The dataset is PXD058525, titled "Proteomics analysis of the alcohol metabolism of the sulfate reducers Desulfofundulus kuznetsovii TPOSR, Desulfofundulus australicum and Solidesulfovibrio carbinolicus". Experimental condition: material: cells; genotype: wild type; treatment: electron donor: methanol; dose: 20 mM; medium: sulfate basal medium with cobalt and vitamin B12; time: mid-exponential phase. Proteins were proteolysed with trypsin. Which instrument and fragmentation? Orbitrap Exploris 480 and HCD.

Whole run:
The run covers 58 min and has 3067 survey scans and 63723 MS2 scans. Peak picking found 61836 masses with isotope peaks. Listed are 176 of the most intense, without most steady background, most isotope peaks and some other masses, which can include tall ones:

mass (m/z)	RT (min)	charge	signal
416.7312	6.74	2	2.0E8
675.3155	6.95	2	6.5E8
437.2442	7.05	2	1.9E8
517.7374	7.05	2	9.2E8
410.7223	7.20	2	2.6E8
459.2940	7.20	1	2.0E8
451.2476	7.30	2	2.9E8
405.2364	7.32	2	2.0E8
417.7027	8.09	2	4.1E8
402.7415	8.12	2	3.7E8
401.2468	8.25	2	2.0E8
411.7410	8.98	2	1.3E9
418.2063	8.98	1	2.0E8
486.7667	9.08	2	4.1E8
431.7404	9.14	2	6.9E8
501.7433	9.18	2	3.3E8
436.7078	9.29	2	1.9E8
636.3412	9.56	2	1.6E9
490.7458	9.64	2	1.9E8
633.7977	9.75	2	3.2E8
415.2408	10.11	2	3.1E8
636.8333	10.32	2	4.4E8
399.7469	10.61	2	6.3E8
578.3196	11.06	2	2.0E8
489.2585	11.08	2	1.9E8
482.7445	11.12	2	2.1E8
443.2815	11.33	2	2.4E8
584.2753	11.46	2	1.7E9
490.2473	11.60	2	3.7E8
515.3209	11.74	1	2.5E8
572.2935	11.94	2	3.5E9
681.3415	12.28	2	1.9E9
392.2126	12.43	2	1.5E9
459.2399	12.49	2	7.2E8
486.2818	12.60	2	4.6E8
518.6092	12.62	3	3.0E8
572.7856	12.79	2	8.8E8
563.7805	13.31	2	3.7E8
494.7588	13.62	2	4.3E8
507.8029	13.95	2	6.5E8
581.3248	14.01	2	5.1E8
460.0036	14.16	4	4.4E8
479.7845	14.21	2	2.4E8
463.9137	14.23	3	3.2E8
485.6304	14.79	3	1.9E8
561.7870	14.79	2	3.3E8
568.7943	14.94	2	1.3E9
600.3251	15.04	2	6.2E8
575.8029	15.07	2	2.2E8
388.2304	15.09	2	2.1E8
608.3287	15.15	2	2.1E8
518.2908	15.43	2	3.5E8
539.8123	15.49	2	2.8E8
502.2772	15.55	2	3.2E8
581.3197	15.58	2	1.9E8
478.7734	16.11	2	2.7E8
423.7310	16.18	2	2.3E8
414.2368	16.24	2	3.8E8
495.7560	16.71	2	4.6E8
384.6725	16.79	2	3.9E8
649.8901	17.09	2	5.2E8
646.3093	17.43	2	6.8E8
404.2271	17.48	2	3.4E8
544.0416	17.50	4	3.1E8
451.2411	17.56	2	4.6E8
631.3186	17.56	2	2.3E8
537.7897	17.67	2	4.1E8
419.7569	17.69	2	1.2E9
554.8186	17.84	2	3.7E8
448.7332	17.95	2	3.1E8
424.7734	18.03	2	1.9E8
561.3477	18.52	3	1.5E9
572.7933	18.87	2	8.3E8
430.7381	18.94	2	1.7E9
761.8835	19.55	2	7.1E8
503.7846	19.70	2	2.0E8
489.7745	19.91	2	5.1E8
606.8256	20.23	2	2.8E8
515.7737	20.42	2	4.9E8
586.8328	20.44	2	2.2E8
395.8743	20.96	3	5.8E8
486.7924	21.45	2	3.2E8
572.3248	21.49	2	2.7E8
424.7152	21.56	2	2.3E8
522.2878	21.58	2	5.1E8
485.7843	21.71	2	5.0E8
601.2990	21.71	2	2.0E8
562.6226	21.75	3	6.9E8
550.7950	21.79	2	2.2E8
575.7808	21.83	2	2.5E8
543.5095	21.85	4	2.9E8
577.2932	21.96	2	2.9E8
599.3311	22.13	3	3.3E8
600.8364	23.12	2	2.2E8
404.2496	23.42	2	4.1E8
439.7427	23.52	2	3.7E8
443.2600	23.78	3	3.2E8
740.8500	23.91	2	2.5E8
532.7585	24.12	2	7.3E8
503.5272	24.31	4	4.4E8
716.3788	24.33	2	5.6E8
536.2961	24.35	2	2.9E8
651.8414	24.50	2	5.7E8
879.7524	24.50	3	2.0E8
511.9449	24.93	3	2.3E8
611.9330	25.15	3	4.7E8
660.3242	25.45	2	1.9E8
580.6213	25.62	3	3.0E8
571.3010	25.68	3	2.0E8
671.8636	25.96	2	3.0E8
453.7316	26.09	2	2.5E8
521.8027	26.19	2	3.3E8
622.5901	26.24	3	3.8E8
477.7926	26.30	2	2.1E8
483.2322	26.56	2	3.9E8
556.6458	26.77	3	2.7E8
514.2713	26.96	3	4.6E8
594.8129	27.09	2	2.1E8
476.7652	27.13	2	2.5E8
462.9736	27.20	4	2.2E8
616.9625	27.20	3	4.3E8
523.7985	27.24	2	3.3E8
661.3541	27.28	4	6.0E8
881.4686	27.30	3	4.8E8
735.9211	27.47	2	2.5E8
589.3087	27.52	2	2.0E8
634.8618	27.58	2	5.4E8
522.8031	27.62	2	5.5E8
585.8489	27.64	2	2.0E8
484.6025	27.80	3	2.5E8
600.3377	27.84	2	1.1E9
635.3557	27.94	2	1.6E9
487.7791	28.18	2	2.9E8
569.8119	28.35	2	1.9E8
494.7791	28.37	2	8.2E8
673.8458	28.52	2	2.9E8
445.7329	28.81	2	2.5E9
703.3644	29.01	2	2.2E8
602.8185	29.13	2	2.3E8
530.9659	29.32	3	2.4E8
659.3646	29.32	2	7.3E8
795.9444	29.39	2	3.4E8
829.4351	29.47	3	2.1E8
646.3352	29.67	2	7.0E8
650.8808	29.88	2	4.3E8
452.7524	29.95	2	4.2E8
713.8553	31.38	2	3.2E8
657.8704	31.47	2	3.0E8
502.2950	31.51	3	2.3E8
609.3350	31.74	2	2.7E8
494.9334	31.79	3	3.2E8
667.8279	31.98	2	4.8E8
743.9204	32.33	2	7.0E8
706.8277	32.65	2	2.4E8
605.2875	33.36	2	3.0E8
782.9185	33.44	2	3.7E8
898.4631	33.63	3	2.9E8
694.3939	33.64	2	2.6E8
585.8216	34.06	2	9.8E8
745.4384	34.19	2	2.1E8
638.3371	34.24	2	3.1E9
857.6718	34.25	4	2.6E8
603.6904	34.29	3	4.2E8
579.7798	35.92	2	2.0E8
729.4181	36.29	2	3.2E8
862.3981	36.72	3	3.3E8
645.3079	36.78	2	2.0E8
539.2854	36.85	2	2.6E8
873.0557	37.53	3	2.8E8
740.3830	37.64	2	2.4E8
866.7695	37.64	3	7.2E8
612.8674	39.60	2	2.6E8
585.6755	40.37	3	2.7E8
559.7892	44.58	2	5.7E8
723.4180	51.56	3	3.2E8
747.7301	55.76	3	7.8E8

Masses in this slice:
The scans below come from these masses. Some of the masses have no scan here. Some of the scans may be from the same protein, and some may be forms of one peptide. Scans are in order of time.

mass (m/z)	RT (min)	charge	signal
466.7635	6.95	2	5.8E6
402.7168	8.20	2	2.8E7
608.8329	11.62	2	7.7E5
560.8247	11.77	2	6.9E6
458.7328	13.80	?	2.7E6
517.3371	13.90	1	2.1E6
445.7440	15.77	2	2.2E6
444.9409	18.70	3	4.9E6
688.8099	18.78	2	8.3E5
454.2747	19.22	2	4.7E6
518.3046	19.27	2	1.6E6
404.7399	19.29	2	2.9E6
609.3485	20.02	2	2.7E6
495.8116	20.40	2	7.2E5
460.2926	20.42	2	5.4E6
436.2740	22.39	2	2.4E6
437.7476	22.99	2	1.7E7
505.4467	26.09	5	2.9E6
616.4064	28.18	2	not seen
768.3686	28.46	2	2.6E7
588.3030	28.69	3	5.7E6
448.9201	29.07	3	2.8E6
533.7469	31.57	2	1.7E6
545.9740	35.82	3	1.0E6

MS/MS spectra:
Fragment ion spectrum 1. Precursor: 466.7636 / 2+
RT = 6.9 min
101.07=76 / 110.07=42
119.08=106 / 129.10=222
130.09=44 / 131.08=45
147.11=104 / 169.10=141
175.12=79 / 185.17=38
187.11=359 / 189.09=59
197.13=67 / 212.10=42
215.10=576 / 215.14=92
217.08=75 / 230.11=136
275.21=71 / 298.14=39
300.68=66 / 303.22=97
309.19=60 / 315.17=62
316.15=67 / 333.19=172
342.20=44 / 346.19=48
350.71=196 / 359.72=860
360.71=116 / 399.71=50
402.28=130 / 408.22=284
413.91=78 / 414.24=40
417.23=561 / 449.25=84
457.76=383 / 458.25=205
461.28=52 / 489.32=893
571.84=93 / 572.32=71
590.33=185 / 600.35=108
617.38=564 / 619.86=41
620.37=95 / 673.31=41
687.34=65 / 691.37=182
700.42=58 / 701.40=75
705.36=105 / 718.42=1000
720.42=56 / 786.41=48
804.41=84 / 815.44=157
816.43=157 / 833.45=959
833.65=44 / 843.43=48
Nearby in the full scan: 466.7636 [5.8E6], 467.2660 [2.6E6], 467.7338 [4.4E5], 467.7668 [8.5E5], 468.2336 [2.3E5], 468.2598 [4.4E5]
Hits: {"VDTQSVRK": "confident, 99%"}
Assigned peaks:
- 101.07: imm(Q)
- 129.10: y1-H2O
- 130.09: y1-NH3
- 147.11: y1
- 187.11: a2
- 189.09: int DT-CO
- 212.10: int TQ-H2O
- 215.10: b2
- 217.08: int DT
- 230.11: int TQ
- 298.14: b3-H2O
- 300.68: y5-NH3(2+)
- 303.22: y2
- 309.19: y5(2+)
- 315.17: int QSV
- 316.15: b3
- 350.71: y6-H2O(2+)
- 359.72: y6(2+)
- 402.28: y3
- 408.22: y7-H2O(2+)
- 417.23: y7(2+)
- 457.76: precursor-H2O(2+)
- 458.25: precursor-NH3(2+)
- 489.32: y4
- 600.35: y5-NH3
- 617.38: y5
- 700.42: y6-H2O
- 701.40: y6-NH3
- 718.42: y6
- 786.41: b7
- 815.44: y7-H2O
- 816.43: y7-NH3
- 833.45: y7

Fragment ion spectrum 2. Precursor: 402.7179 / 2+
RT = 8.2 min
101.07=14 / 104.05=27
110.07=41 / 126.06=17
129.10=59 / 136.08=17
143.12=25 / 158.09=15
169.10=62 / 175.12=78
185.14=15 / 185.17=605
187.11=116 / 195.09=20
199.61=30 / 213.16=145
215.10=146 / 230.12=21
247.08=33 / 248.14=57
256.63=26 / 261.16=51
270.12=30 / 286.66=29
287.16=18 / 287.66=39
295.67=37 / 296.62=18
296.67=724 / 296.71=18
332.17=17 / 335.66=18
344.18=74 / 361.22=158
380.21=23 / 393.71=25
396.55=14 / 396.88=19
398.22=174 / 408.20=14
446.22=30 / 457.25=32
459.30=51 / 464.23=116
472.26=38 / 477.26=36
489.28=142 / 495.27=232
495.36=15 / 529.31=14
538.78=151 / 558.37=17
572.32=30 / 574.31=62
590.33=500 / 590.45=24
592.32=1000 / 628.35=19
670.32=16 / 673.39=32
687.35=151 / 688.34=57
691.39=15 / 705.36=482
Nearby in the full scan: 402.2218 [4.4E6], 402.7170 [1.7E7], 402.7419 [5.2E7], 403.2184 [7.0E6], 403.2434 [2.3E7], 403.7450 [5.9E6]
Against scan 1, this peptide measures about 128.09 Da lighter. Shared peaks include scan 1's b2. Moved by the same mass, divided by the ion's charge: scan 1's y2 to 175.12 (y1 here), y4 to 361.22 (y3 here), y5 to 489.28 (y4 here), y6 to 590.33 (y5 here), y6(2+) to 295.67 (y5(2+) here).
Hits: {"VDTQSVR": "confident, 98%"}
Assigned peaks:
- 101.07: imm(Q)
- 158.09: y1-NH3
- 175.12: y1
- 187.11: a2
- 215.10: b2
- 286.66: y5-H2O(2+)
- 287.16: y5-NH3(2+)
- 295.67: y5(2+)
- 344.18: y6-H2O(2+)
- 361.22: y3
- 393.71: precursor-H2O(2+)
- 472.26: y4-NH3
- 489.28: y4
- 572.32: y5-H2O
- 590.33: y5
- 687.35: y6-H2O
- 705.36: y6
Looks chimeric with: LVPPHGGK (2+, m/z 402.74): b2 213.16, y3 261.16, y4 398.22, y5 495.27, y6 592.32

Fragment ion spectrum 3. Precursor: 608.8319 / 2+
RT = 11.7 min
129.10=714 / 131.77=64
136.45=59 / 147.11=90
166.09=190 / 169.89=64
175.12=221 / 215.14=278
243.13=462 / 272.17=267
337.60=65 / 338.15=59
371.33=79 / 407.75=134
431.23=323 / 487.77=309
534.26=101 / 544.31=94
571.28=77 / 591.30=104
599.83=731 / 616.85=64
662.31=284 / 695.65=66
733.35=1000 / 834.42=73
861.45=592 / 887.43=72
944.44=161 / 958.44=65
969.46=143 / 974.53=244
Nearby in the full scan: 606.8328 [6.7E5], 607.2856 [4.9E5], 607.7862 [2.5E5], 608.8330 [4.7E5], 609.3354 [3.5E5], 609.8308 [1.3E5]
Hits: {"ELIKAQETER": "confident, 99%"}
Assigned peaks:
- 175.12: y1
- 215.14: a2
- 243.13: b2
- 431.23: y7(2+)
- 487.77: y8(2+)
- 534.26: y4
- 544.31: y9(2+)
- 599.83: precursor-H2O(2+)
- 662.31: y5
- 733.35: y6
- 861.45: y7
- 974.53: y8

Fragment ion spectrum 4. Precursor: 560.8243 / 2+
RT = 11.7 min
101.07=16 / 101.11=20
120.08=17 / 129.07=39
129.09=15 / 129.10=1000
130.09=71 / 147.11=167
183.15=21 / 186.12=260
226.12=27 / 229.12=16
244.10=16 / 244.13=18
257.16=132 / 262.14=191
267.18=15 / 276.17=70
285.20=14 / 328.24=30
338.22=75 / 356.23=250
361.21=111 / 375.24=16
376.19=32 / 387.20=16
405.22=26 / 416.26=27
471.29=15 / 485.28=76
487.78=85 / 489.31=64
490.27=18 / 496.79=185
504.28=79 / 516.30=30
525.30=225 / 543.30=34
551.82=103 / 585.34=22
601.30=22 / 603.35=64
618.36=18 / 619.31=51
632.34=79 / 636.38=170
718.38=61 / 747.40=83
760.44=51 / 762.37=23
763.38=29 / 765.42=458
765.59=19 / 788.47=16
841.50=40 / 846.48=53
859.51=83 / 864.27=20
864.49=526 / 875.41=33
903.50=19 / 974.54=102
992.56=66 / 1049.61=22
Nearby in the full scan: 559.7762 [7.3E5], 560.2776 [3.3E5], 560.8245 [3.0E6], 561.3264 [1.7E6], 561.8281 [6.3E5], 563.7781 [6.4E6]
Hits: {"AGKVEFKVDK": "confident, 99%"}
Assigned peaks:
- 101.07: a2
- 101.11: imm(K)
- 120.08: imm(F)
- 129.07: b2
- 129.10: y1-H2O
- 130.09: y1-NH3
- 147.11: y1
- 186.12: int GK
- 229.12: int VE
- 244.13: y2-H2O
- 257.16: b3
- 262.14: y2
- 276.17: int FK
- 285.20: int GKV
- 328.24: a4
- 338.22: b4-H2O
- 356.23: b4
- 361.21: y3
- 375.24: int FKV
- 376.19: int VEF
- 387.20: int EFK-H2O
- 405.22: int EFK
- 471.29: y4-H2O
- 485.28: b5
- 487.78: b9(2+)
- 489.31: y4
- 490.27: int FKVD
- 496.79: y8(2+)
- 504.28: int KVEF
- 516.30: y9-H2O(2+)
- 525.30: y9(2+)
- 551.82: precursor-H2O(2+)
- 618.36: y5-H2O
- 632.34: b6
- 636.38: y5
- 747.40: y6-H2O
- 760.44: b7
- 765.42: y6
- 841.50: b8-H2O
- 846.48: y7-H2O
- 859.51: b8
- 864.49: y7
- 974.54: b9
- 1049.61: y9

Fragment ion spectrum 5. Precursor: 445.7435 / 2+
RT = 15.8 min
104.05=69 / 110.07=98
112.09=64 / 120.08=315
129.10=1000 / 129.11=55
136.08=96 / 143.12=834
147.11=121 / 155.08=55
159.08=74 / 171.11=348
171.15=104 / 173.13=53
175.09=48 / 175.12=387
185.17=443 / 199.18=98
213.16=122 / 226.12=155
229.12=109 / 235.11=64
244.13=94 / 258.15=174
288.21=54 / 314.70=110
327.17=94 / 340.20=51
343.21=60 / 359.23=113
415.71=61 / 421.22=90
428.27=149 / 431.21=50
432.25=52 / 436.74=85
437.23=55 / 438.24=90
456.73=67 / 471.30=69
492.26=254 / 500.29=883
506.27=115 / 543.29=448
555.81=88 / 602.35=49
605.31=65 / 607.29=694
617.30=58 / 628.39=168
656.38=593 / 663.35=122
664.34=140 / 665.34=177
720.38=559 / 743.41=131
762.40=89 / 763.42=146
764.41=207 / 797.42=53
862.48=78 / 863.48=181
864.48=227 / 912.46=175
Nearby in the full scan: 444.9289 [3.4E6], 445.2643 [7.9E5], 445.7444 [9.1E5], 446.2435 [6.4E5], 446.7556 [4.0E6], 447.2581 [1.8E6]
Hits: {"AVIDAVM(ox)R": "confident, 99%"}
Assigned peaks:
- 104.05: imm(M)
- 112.09: imm(R-NH3)
- 129.11: imm(R)
- 143.12: a2
- 171.11: b2
- 175.12: y1
- 421.22: y3
- 436.74: precursor-H2O(2+)
- 437.23: precursor-NH3(2+)
- 492.26: y4
- 543.29: y5-CH4SO
- 607.29: y5
- 656.38: y6-CH4SO
- 720.38: y6

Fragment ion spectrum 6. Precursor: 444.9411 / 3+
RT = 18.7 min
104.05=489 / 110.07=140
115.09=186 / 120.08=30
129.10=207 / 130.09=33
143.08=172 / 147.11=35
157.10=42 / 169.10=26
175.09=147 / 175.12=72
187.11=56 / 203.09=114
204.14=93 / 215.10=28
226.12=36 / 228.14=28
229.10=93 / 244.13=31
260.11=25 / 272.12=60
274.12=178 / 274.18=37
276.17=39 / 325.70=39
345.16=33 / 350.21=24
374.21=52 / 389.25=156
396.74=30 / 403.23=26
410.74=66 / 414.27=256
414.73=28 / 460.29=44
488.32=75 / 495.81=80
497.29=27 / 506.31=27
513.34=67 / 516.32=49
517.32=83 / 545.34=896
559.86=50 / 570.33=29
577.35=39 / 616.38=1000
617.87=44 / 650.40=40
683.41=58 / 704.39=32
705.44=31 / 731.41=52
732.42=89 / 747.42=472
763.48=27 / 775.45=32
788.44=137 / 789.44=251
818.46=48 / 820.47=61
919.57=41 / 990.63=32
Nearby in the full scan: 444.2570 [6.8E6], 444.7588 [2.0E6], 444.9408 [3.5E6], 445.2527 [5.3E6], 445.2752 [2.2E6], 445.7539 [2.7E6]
Hits: {"VDKAGVLHVPLGK": "confident, 99%"}
Assigned peaks:
- 110.07: imm(H)
- 129.10: y1-H2O
- 130.09: y1-NH3
- 147.11: y1
- 187.11: a2
- 204.14: y2
- 215.10: b2
- 325.70: y6(2+)
- 410.74: b8(2+)
- 414.27: y4
- 460.29: y9(2+)
- 495.81: y10(2+)
- 513.34: y5
- 559.86: y11(2+)
- 570.33: b6
- 650.40: y6
- 683.41: b7
- 763.48: y7
- 820.47: b8
- 919.57: y9

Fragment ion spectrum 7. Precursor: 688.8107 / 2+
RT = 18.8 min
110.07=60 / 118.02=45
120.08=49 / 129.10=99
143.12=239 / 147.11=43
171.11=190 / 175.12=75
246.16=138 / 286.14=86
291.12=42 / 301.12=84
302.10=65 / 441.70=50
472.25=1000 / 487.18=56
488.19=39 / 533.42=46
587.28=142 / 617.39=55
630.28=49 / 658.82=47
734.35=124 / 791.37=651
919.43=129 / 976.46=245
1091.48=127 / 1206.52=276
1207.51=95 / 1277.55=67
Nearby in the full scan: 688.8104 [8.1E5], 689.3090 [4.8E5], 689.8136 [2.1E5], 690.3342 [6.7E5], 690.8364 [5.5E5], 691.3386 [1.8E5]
Hits: {"VADDGQGFDPEAR": "confident, 99%"}
Assigned peaks:
- 120.08: imm(F)
- 143.12: a2
- 171.11: b2
- 175.12: y1
- 246.16: y2
- 286.14: b3
- 301.12: int DGQ
- 302.10: int ADD
- 472.25: y4
- 587.28: y5
- 630.28: y12-H2O(2+)
- 734.35: y6
- 791.37: y7
- 919.43: y8
- 976.46: y9
- 1091.48: y10
- 1206.52: y11
- 1277.55: y12

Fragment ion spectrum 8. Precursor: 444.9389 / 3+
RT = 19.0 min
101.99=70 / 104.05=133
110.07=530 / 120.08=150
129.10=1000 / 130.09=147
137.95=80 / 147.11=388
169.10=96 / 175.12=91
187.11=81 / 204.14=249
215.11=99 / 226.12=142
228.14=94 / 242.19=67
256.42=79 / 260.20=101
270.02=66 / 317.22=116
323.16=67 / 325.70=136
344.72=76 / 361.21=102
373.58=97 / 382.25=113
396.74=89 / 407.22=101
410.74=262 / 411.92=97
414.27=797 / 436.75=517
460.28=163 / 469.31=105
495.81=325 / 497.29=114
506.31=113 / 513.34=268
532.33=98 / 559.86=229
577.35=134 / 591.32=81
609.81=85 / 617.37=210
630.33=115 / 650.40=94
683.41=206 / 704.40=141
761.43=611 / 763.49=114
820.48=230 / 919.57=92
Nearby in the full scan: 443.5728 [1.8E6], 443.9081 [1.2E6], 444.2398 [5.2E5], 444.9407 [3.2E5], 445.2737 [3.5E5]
The same precursor as scan 6 and at about the same time. Shared peaks include that scan's y5, y6, y6(2+), y7, y9, y9(2+), y10(2+) and y11(2+).
Hits: {"VDKAGVLHVPLGK": "confident, 99%"}
Assigned peaks:
- 110.07: imm(H)
- 129.10: y1-H2O
- 130.09: y1-NH3
- 147.11: y1
- 187.11: a2
- 204.14: y2
- 215.11: b2
- 228.14: int AGV
- 317.22: y3
- 325.70: y6(2+)
- 373.58: y11(3+)
- 382.25: y7(2+)
- 410.74: b8(2+)
- 411.92: y12(3+)
- 414.27: y4
- 460.28: y9(2+)
- 495.81: y10(2+)
- 513.34: y5
- 559.86: y11(2+)
- 617.37: y12(2+)
- 650.40: y6
- 683.41: b7
- 763.49: y7
- 820.48: b8
- 919.57: y9

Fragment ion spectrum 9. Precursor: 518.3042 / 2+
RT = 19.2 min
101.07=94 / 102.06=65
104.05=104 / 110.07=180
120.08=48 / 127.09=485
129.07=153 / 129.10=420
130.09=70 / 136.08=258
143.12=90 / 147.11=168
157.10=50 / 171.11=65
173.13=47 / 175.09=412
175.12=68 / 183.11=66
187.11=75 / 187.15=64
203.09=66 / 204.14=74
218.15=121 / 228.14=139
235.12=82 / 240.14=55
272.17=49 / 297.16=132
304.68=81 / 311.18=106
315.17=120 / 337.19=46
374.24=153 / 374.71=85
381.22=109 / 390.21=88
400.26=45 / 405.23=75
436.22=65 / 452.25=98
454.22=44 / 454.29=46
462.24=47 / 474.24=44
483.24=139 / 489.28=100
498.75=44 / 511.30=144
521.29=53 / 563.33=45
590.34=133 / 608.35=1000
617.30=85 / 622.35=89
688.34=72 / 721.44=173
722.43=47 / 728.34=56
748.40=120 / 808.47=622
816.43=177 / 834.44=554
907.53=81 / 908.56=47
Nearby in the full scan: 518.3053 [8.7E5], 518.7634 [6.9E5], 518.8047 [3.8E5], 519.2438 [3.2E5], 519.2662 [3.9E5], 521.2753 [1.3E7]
Hits: {"GAVSLPHGLGK": "confident, 99%"}
Assigned peaks:
- 101.07: a2
- 110.07: imm(H)
- 129.07: b2
- 129.10: y1-H2O
- 130.09: y1-NH3
- 147.11: y1
- 187.11: y2-NH3
- 204.14: y2
- 228.14: b3
- 297.16: b4-H2O
- 304.68: y6(2+)
- 315.17: b4
- 374.24: y4
- 511.30: y5
- 608.35: y6
- 721.44: y7
- 808.47: y8
- 907.53: y9

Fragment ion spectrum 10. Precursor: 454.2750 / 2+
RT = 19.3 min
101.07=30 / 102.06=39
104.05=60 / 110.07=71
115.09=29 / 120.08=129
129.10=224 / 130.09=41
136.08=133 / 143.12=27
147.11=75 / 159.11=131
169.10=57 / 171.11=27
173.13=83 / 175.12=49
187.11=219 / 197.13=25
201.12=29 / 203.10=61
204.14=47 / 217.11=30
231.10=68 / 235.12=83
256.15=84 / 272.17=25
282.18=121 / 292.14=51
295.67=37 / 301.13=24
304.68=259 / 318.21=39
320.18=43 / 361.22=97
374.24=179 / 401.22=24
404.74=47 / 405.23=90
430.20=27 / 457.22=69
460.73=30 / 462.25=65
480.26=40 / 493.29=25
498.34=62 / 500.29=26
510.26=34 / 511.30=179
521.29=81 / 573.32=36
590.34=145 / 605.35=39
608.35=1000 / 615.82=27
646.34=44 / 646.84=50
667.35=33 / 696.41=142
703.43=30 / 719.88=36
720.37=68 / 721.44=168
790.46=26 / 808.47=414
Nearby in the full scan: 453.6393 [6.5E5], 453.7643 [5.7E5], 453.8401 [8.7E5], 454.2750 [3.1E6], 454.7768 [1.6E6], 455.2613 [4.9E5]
Against scan 9, the neutral mass is about 128.06 Da lighter. Recurring here: that scan's y1, y2, y4, y5, y6, y6(2+), y7 and y8. Moved by the same mass: scan 9's b4 to 187.11 (b2 here).
Hits: {"VSLPHGLGK": "confident, 99%"}
Assigned peaks:
- 110.07: imm(H)
- 129.10: y1-H2O
- 130.09: y1-NH3
- 143.12: int GL-CO
- 147.11: y1
- 159.11: a2
- 169.10: b2-H2O
- 171.11: int GL
- 173.13: int SL-CO
- 187.11: b2
- 201.12: int SL
- 204.14: y2
- 235.12: int PH
- 256.15: y5(2+)
- 282.18: b3-H2O
- 292.14: int PHG
- 304.68: y6(2+)
- 361.22: y7(2+)
- 374.24: y4
- 404.74: y8(2+)
- 405.23: int LPHG
- 462.25: int PHGLG
- 511.30: y5
- 573.32: b6-H2O
- 608.35: y6
- 721.44: y7
- 790.46: y8-H2O
- 808.47: y8

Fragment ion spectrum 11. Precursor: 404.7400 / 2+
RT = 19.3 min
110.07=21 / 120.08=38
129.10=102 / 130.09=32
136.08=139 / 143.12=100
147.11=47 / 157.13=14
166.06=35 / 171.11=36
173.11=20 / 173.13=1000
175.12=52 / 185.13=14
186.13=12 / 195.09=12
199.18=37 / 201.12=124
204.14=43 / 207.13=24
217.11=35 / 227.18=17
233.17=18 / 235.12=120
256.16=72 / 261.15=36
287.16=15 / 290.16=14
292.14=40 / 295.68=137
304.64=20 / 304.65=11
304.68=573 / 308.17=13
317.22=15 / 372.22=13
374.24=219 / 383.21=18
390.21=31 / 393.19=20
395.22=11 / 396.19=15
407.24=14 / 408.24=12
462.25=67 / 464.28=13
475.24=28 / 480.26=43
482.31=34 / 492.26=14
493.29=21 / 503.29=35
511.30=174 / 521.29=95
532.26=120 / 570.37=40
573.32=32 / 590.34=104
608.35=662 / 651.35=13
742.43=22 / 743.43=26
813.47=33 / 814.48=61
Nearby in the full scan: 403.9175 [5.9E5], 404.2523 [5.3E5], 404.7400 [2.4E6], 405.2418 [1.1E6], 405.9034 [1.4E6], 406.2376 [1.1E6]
Against scan 10, the neutral mass is about 99.07 Da lighter. Shared peaks include scan 10's y1, y2, y4, y5, y5(2+), y6 and y6(2+).
Hits: {"SLPHGLGK": "confident, 99%"}
Assigned peaks:
- 110.07: imm(H)
- 129.10: y1-H2O
- 130.09: y1-NH3
- 143.12: int GL-CO
- 147.11: y1
- 171.11: int GL
- 173.13: a2
- 186.13: y2-H2O
- 195.09: int HG
- 201.12: b2
- 204.14: y2
- 207.13: int PH-CO
- 235.12: int PH
- 256.16: y5(2+)
- 292.14: int PHG
- 304.68: y6(2+)
- 308.17: int HGL
- 317.22: y3
- 374.24: y4
- 462.25: int PHGLG
- 492.26: b5
- 511.30: y5
- 608.35: y6

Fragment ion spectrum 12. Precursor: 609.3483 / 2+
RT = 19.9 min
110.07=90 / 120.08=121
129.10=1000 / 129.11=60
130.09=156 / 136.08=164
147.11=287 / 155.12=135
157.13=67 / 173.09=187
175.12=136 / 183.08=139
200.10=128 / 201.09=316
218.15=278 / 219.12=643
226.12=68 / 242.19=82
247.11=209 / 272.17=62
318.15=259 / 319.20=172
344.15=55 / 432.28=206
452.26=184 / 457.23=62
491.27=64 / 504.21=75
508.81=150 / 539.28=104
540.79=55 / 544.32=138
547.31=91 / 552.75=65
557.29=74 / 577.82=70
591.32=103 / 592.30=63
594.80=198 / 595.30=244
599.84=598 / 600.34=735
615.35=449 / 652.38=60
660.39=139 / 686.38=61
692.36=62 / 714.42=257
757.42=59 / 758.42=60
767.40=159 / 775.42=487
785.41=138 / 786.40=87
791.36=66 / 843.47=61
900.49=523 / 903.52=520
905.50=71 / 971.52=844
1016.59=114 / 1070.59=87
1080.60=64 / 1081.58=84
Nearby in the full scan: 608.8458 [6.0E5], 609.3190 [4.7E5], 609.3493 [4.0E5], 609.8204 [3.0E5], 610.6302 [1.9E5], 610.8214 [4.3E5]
Hits: {"EAIKDIDLTAK via the M+1 peak": "confident, 99%"}
Assigned peaks:
- 129.10: y1-H2O
- 130.09: y1-NH3
- 147.11: y1
- 173.09: a2
- 183.08: b2-H2O
- 201.09: b2
- 218.15: y2
- 319.20: y3
- 344.15: int DID
- 432.28: y4
- 452.26: y8(2+)
- 457.23: int DIDL
- 491.27: b9-H2O(2+)
- 508.81: y9(2+)
- 539.28: b5-H2O
- 544.32: y10(2+)
- 547.31: y5
- 557.29: b5
- 599.84: precursor-H2O(2+)
- 600.34: precursor-H2O(2+) iso1
- 652.38: b6-H2O
- 660.39: y6
- 757.42: y7-H2O
- 758.42: y7-H2O iso1
- 767.40: b7-H2O
- 775.42: y7
- 785.41: b7
- 903.52: y8
- 1016.59: y9
- 1070.59: b10

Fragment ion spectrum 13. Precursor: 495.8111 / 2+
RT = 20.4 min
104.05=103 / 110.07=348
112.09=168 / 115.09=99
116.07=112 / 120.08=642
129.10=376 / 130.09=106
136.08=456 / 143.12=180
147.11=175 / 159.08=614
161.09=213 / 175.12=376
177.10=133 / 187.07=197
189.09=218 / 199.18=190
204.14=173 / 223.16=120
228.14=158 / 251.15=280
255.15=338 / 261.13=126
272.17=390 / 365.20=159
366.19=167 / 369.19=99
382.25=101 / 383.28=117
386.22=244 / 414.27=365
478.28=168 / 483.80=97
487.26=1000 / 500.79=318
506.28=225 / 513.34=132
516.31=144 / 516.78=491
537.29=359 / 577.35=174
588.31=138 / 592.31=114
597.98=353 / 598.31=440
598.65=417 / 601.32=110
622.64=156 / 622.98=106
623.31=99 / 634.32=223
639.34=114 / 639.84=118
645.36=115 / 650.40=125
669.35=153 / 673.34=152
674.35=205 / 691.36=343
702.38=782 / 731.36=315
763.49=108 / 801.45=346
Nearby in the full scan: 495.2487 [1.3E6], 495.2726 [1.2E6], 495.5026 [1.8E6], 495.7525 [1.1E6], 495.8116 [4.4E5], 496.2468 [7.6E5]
Relative to scan 8, the neutral mass is about 342.19 Da lighter. Shared peaks include scan 8's y1, y2, y4, y5, y6, y7 and y7(2+).
Hits: {"AGVLHVPLGK": "fairly confident, 90%"}
Assigned peaks:
- 110.07: imm(H)
- 129.10: y1-H2O
- 130.09: y1-NH3
- 147.11: y1
- 204.14: y2
- 228.14: b3
- 382.25: y7(2+)
- 414.27: y4
- 478.28: b5
- 513.34: y5
- 577.35: b6
- 650.40: y6
- 763.49: y7
Looks chimeric with: TSVGELVER (2+, m/z 495.27): y1 175.12, b2 189.09, y4 516.31, y5 645.36, y6 702.38, y7 801.45

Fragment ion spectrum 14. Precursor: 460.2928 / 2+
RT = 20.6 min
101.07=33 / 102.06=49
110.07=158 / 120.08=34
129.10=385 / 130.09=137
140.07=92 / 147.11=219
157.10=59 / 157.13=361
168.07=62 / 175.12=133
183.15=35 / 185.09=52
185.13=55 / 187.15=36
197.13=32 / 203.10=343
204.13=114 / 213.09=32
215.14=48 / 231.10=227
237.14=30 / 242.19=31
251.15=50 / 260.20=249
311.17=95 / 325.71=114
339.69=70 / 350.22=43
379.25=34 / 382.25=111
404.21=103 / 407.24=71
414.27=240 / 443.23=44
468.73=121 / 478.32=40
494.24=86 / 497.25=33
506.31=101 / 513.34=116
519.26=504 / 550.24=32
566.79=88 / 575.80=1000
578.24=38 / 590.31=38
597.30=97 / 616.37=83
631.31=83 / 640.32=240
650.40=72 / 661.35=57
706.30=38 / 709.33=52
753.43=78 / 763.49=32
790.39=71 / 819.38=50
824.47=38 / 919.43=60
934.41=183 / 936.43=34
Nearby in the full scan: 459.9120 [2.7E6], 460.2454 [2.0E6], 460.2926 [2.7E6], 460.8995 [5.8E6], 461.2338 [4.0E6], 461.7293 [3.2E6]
Compared with scan 13, this peptide measures about 71.04 Da lighter. The two peak together, so the shorter may have broken off the longer in the ion source. Recurring here: that scan's y1, y2, y4, y5, y6, y7 and y7(2+). Shifted by that mass: scan 13's b3 to 157.10 (b2 here), b5 to 407.24 (b4 here), b6 to 506.31 (b5 here).
Hits: {"GVLHVPLGK": "confident, 99%"}
Assigned peaks:
- 110.07: imm(H)
- 129.10: a2
- 130.09: y1-NH3
- 147.11: y1
- 157.10: b2
- 204.13: y2
- 242.19: a3
- 325.71: y6(2+)
- 350.22: int VLH
- 379.25: a4
- 382.25: y7(2+)
- 407.24: b4
- 414.27: y4
- 478.32: a5
- 506.31: b5
- 513.34: y5
- 650.40: y6
- 763.49: y7

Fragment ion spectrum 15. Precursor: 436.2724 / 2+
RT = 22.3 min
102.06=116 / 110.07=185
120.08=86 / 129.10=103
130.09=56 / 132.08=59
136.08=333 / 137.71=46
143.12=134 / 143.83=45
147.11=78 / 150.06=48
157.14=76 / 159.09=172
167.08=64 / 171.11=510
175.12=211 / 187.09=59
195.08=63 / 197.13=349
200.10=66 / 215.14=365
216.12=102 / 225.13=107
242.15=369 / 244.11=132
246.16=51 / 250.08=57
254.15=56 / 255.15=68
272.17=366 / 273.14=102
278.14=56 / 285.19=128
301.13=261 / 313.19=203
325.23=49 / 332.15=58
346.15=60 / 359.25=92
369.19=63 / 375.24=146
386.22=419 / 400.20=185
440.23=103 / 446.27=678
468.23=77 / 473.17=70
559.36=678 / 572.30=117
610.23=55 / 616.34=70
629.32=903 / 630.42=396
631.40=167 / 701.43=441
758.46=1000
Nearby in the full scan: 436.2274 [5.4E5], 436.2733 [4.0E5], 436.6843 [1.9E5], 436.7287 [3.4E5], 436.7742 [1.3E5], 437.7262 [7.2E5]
Hits: {"LGAAIASLR": "confident, 99%"}
Assigned peaks:
- 143.12: a2
- 171.11: b2
- 175.12: y1
- 200.10: int GAA
- 242.15: b3
- 285.19: a4
- 313.19: b4
- 375.24: y3
- 446.27: y4
- 559.36: y5
- 701.43: y7
- 758.46: y8

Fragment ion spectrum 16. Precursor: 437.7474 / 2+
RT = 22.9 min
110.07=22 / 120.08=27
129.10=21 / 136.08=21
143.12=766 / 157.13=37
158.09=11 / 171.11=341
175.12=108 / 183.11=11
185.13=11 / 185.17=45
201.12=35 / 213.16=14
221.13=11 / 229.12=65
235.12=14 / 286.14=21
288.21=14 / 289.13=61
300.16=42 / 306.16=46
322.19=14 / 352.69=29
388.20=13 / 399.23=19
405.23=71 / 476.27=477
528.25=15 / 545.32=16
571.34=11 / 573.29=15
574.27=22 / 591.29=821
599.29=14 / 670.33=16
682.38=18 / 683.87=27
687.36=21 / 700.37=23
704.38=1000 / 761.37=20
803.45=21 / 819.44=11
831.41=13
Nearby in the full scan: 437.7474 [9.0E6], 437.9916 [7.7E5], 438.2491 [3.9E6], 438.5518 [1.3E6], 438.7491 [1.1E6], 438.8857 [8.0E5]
Relative to scan 5, this peptide measures about 15.99 Da lighter. The peaks in common include scan 5's b2 and y1. Moved by the same mass: that scan's y3 to 405.23, y4 to 476.27, y5 to 591.29, y6 to 704.38.
Hits: {"AVIDAVMR": "confident, 99%"}
Assigned peaks:
- 143.12: a2
- 158.09: y1-NH3
- 171.11: b2
- 175.12: y1
- 185.17: int VI-CO
- 201.12: int ID-CO
- 213.16: int VI
- 229.12: int ID
- 286.14: int DAV
- 289.13: y2-NH3
- 300.16: int IDA
- 306.16: y2
- 352.69: y6(2+)
- 388.20: y3-NH3
- 399.23: b4
- 405.23: y3
- 476.27: y4
- 573.29: y5-H2O
- 574.27: y5-NH3
- 591.29: y5
- 687.36: y6-NH3
- 700.37: b7
- 704.38: y6
- 803.45: y7

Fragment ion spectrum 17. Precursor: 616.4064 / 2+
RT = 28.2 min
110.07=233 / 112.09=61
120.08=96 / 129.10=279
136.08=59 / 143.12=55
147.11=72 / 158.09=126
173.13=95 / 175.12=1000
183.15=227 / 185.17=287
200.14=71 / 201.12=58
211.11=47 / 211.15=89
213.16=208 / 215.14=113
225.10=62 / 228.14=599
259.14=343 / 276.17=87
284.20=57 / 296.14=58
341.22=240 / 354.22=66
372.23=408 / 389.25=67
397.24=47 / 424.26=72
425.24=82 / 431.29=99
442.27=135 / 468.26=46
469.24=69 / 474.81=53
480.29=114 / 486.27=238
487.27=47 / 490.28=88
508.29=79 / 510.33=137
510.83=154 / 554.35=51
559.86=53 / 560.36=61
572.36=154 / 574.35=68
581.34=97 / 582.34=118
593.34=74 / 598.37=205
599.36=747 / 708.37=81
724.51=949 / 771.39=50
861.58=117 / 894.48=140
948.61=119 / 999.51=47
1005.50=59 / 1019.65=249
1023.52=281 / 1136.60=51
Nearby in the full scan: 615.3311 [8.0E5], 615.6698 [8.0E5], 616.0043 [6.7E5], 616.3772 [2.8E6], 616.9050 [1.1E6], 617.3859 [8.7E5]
Hits: {"LVASHPLLLLR": "fairly confident, 90%"}
Assigned peaks:
- 110.07: imm(H)
- 112.09: imm(R-NH3)
- 158.09: y1-NH3
- 175.12: y1
- 185.17: a2
- 213.16: b2
- 284.20: b3
- 296.14: int ASH
- 431.29: y7(2+)
- 474.81: y8(2+)
- 480.29: a5
- 490.28: b5-H2O
- 508.29: b5
- 510.33: y9(2+)
- 510.83: y9(2+) iso1
- 559.86: y10(2+)
- 724.51: y6
- 861.58: y7
- 948.61: y8
- 1019.65: y9

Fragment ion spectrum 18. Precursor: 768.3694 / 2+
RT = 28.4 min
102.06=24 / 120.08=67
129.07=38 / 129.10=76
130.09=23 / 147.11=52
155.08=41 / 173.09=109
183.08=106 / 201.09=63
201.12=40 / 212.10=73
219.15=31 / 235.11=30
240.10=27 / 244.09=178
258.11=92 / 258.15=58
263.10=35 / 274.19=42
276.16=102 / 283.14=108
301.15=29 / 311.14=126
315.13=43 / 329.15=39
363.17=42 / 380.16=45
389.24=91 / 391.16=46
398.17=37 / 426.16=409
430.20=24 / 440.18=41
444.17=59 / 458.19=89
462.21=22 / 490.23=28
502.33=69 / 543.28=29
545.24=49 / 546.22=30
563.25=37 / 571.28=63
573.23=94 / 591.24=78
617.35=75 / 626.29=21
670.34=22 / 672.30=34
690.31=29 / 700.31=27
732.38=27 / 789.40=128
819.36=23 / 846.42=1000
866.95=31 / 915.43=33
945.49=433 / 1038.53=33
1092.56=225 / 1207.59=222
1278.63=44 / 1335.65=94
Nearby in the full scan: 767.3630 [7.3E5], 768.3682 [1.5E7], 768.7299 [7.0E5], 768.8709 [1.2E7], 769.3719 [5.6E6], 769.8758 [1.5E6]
Hits: {"EAGADFVGGDDLIEK": "confident, 99%"}
Assigned peaks:
- 102.06: a1
- 120.08: imm(F)
- 129.07: int AG
- 129.10: y1-H2O
- 130.09: y1-NH3
- 147.11: y1
- 173.09: a2
- 183.08: b2-H2O
- 201.09: b2
- 235.11: int DF-CO
- 240.10: b3-H2O
- 244.09: int GAD
- 258.11: b3
- 258.15: y2-H2O
- 263.10: int DF
- 276.16: y2
- 301.15: a4
- 311.14: b4-H2O
- 315.13: int AGAD
- 329.15: b4
- 389.24: y3
- 391.16: int GADF
- 426.16: b5-H2O
- 502.33: y4
- 563.25: a6
- 573.23: b6-H2O
- 591.24: b6
- 617.35: y5
- 672.30: b7-H2O
- 690.31: b7
- 732.38: y6
- 789.40: y7
- 846.42: y8
- 945.49: y9
- 1092.56: y10
- 1207.59: y11
- 1278.63: y12
- 1335.65: y13

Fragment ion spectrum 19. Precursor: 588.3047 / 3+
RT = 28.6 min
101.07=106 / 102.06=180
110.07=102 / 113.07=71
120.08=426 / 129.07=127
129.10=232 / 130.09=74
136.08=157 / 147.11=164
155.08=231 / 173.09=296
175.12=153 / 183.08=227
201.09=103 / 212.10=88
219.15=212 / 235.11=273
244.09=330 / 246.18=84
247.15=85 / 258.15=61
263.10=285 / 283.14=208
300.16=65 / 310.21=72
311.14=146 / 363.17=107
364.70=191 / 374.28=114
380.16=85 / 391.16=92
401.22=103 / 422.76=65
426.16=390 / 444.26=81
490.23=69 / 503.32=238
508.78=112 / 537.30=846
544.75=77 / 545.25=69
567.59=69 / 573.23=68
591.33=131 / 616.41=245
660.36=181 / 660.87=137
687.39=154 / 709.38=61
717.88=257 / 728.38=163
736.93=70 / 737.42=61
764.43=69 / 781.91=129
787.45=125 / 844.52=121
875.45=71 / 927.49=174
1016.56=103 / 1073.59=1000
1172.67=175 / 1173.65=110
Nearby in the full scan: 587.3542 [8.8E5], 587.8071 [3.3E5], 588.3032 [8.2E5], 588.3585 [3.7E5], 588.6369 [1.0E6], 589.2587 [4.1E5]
Relative to scan 18, this peptide measures about 227.17 Da heavier. The peaks in common include that scan's b2 and y1. Moved by the same mass: scan 18's y2 to 503.32 (y4 here), y3 to 616.41 (y5 here), y5 to 844.52 (y7 here), y7 to 1016.56 (y9 here), y8 to 1073.59 (y10 here).
Hits: {"EAGADFVGGDDLIEKVK": "confident, 99%"}
Assigned peaks:
- 101.07: int AG-CO
- 102.06: a1
- 120.08: imm(F)
- 129.07: int AG
- 129.10: y1-H2O
- 130.09: y1-NH3
- 147.11: y1
- 173.09: a2
- 183.08: b2-H2O
- 201.09: b2
- 219.15: int FV-CO
- 235.11: int DF-CO
- 244.09: int GAD
- 246.18: y2
- 247.15: int FV
- 258.15: int EK
- 263.10: int DF
- 311.14: b4-H2O
- 374.28: y3
- 391.16: int GADF
- 422.76: y7(2+)
- 426.16: b5-H2O
- 503.32: y4
- 508.78: y9(2+)
- 537.30: y10(2+)
- 573.23: b6-H2O
- 616.41: y5
- 660.36: y12(2+)
- 717.88: y13(2+)
- 781.91: y15(2+)
- 844.52: y7
- 1016.56: y9
- 1073.59: y10
- 1172.67: y11

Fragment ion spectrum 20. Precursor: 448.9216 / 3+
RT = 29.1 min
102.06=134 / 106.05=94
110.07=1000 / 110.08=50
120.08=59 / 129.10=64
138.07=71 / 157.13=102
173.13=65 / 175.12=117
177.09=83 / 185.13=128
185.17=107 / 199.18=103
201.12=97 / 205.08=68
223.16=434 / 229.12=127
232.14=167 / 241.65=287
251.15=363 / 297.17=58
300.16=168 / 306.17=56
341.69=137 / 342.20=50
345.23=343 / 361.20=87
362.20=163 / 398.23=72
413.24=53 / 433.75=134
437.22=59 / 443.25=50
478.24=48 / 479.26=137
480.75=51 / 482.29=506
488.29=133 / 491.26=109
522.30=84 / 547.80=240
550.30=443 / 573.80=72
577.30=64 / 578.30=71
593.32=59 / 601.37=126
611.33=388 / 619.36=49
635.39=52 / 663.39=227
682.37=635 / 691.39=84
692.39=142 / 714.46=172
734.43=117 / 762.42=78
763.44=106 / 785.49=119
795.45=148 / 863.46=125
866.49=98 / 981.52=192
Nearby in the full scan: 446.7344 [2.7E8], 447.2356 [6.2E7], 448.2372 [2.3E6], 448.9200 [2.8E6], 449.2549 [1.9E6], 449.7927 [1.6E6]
Hits: {"HLLDALAEHLGR": "confident, 99%"}
Assigned peaks:
- 102.06: imm(E)
- 110.07: imm(H)
- 175.12: y1
- 201.12: int LD-CO
- 223.16: a2
- 229.12: int LD
- 232.14: y2
- 241.65: y4(2+)
- 251.15: b2
- 297.17: y5-H2O(2+)
- 300.16: int LDA
- 306.17: y5(2+)
- 341.69: y6(2+)
- 345.23: y3
- 398.23: y7(2+)
- 413.24: int LLDA
- 433.75: y8(2+)
- 437.22: int EHLG
- 479.26: b4
- 482.29: y4
- 491.26: y9(2+)
- 522.30: a5
- 547.80: y10(2+)
- 550.30: b5
- 593.32: y5-H2O
- 611.33: y5
- 635.39: a6
- 663.39: b6
- 682.37: y6
- 734.43: b7
- 795.45: y7
- 863.46: b8
- 866.49: y8
- 981.52: y9
Looks chimeric with: IALLLAER (2+, m/z 449.79): b2 185.13, y4 488.29, y5 601.37, y6 714.46, y7 785.49

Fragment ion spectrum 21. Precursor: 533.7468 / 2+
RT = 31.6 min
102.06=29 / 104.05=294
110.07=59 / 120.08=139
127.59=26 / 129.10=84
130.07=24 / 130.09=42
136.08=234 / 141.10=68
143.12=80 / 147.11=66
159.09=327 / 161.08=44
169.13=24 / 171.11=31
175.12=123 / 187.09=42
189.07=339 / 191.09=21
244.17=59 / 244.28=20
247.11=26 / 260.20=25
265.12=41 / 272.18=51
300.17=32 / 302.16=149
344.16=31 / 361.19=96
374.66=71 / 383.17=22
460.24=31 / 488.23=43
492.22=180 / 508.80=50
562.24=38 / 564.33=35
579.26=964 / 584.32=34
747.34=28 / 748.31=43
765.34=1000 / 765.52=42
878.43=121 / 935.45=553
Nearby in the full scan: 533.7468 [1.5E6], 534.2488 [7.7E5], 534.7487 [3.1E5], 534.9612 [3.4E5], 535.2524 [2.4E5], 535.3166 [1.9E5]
Hits: {"MGLWSMGER": "confident, 99%"}
Assigned peaks:
- 102.06: imm(E)
- 104.05: imm(M)
- 143.12: int GL-CO
- 159.09: imm(W)
- 161.08: a2
- 171.11: int GL
- 175.12: y1
- 189.07: b2
- 272.18: int LW-CO
- 300.17: int LW
- 302.16: b3
- 344.16: y3-NH3
- 361.19: y3
- 374.66: y6-NH3(2+)
- 383.17: y6(2+)
- 460.24: a4
- 488.23: b4
- 492.22: y4
- 562.24: y5-NH3
- 579.26: y5
- 748.31: y6-NH3
- 765.34: y6
- 878.43: y7
- 935.45: y8

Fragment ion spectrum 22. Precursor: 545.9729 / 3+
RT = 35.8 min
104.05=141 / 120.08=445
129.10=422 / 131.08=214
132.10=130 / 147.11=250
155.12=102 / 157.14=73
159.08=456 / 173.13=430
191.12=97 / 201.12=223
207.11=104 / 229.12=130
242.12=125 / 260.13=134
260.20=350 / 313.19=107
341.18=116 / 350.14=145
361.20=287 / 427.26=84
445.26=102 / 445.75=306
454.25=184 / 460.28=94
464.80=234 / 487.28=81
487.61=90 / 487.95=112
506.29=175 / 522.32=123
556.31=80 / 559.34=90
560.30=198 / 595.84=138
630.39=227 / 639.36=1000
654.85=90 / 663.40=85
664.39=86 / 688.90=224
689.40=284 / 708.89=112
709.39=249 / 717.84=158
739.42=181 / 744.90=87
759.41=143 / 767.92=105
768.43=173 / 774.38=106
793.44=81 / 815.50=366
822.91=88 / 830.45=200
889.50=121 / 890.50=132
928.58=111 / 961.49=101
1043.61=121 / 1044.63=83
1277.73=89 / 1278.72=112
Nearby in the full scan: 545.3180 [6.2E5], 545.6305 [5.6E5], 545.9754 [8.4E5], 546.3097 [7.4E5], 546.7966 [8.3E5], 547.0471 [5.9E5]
Hits: {"TGTVSFDIGKAVAELK": "confident, 99%"}
Assigned peaks:
- 120.08: imm(F)
- 129.10: y1-H2O
- 131.08: a2
- 147.11: y1
- 159.08: b2
- 173.13: int TV-CO
- 201.12: int TV
- 229.12: int DI
- 242.12: b3-H2O
- 260.13: b3
- 260.20: y2
- 341.18: b4-H2O
- 350.14: int SFD
- 460.28: y4
- 464.80: y9(2+)
- 522.32: y10(2+)
- 559.34: y5
- 595.84: y11(2+)
- 630.39: y6
- 639.36: y12(2+)
- 688.90: y13(2+)
- 689.40: y13(2+) iso1
- 739.42: y14(2+)
- 759.41: y15-NH3(2+)
- 767.92: y15(2+)
- 815.50: y8
- 928.58: y9
- 1043.61: y10
- 1277.73: y12
- 1278.72: y12 iso1

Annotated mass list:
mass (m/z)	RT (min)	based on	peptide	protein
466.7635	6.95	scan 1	VDTQSVRK	rplA
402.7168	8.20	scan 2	VDTQSVR	rplA
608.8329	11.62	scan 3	ELIKAQETER	Sensor histidine kinase (A0A4P6HR84)
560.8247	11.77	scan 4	AGKVEFKVDK	rplA
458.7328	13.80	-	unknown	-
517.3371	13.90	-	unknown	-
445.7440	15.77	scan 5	AVIDAVM(ox)R	rplA
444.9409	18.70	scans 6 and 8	VDKAGVLHVPLGK	rplA
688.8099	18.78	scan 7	VADDGQGFDPEAR	Sensor histidine kinase (A0A4P6HR84)
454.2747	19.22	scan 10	VSLPHGLGK	rplA
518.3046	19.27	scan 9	GAVSLPHGLGK	rplA
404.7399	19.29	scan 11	SLPHGLGK	rplA
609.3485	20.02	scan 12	EAIKDIDLTAK via the M+1 peak	rplA
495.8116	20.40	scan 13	AGVLHVPLGK	rplA
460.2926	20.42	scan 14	GVLHVPLGK	rplA
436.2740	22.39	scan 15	LGAAIASLR	Sensor histidine kinase (A0A4P6HR84)
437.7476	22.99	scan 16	AVIDAVMR	rplA
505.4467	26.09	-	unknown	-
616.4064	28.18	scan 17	LVASHPLLLLR	Sensor histidine kinase (A0A4P6HR84)
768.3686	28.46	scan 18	EAGADFVGGDDLIEK	rplA
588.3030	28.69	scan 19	EAGADFVGGDDLIEKVK	rplA
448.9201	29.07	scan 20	HLLDALAEHLGR	Sensor histidine kinase (A0A4P6HR84)
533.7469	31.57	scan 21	MGLWSMGER	Sensor histidine kinase (A0A4P6HR84)
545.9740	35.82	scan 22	TGTVSFDIGKAVAELK	rplA

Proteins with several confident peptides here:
- Scans 1, 2, 4, 5, 6, 8, 9, 10, 11, 12, 13, 14, 16, 18, 19 and 22: 14 peptides of Large ribosomal subunit protein uL1 (rplA, A0A4P6HIM8, Solidesulfovibrio carbinolicus). These scans cover residues 10-20, 61-71, 89-105, 142-177, 191-198 and 224-231 of its 235 residues.
- Scans 3, 7, 15, 17, 20 and 21: 6 peptides of Sensor histidine kinase (C3Y92_11320, A0A4P6HR84, Solidesulfovibrio carbinolicus). These scans cover residues 125-136, 153-162, 210-218, 297-320 and 330-338 of its 369 residues.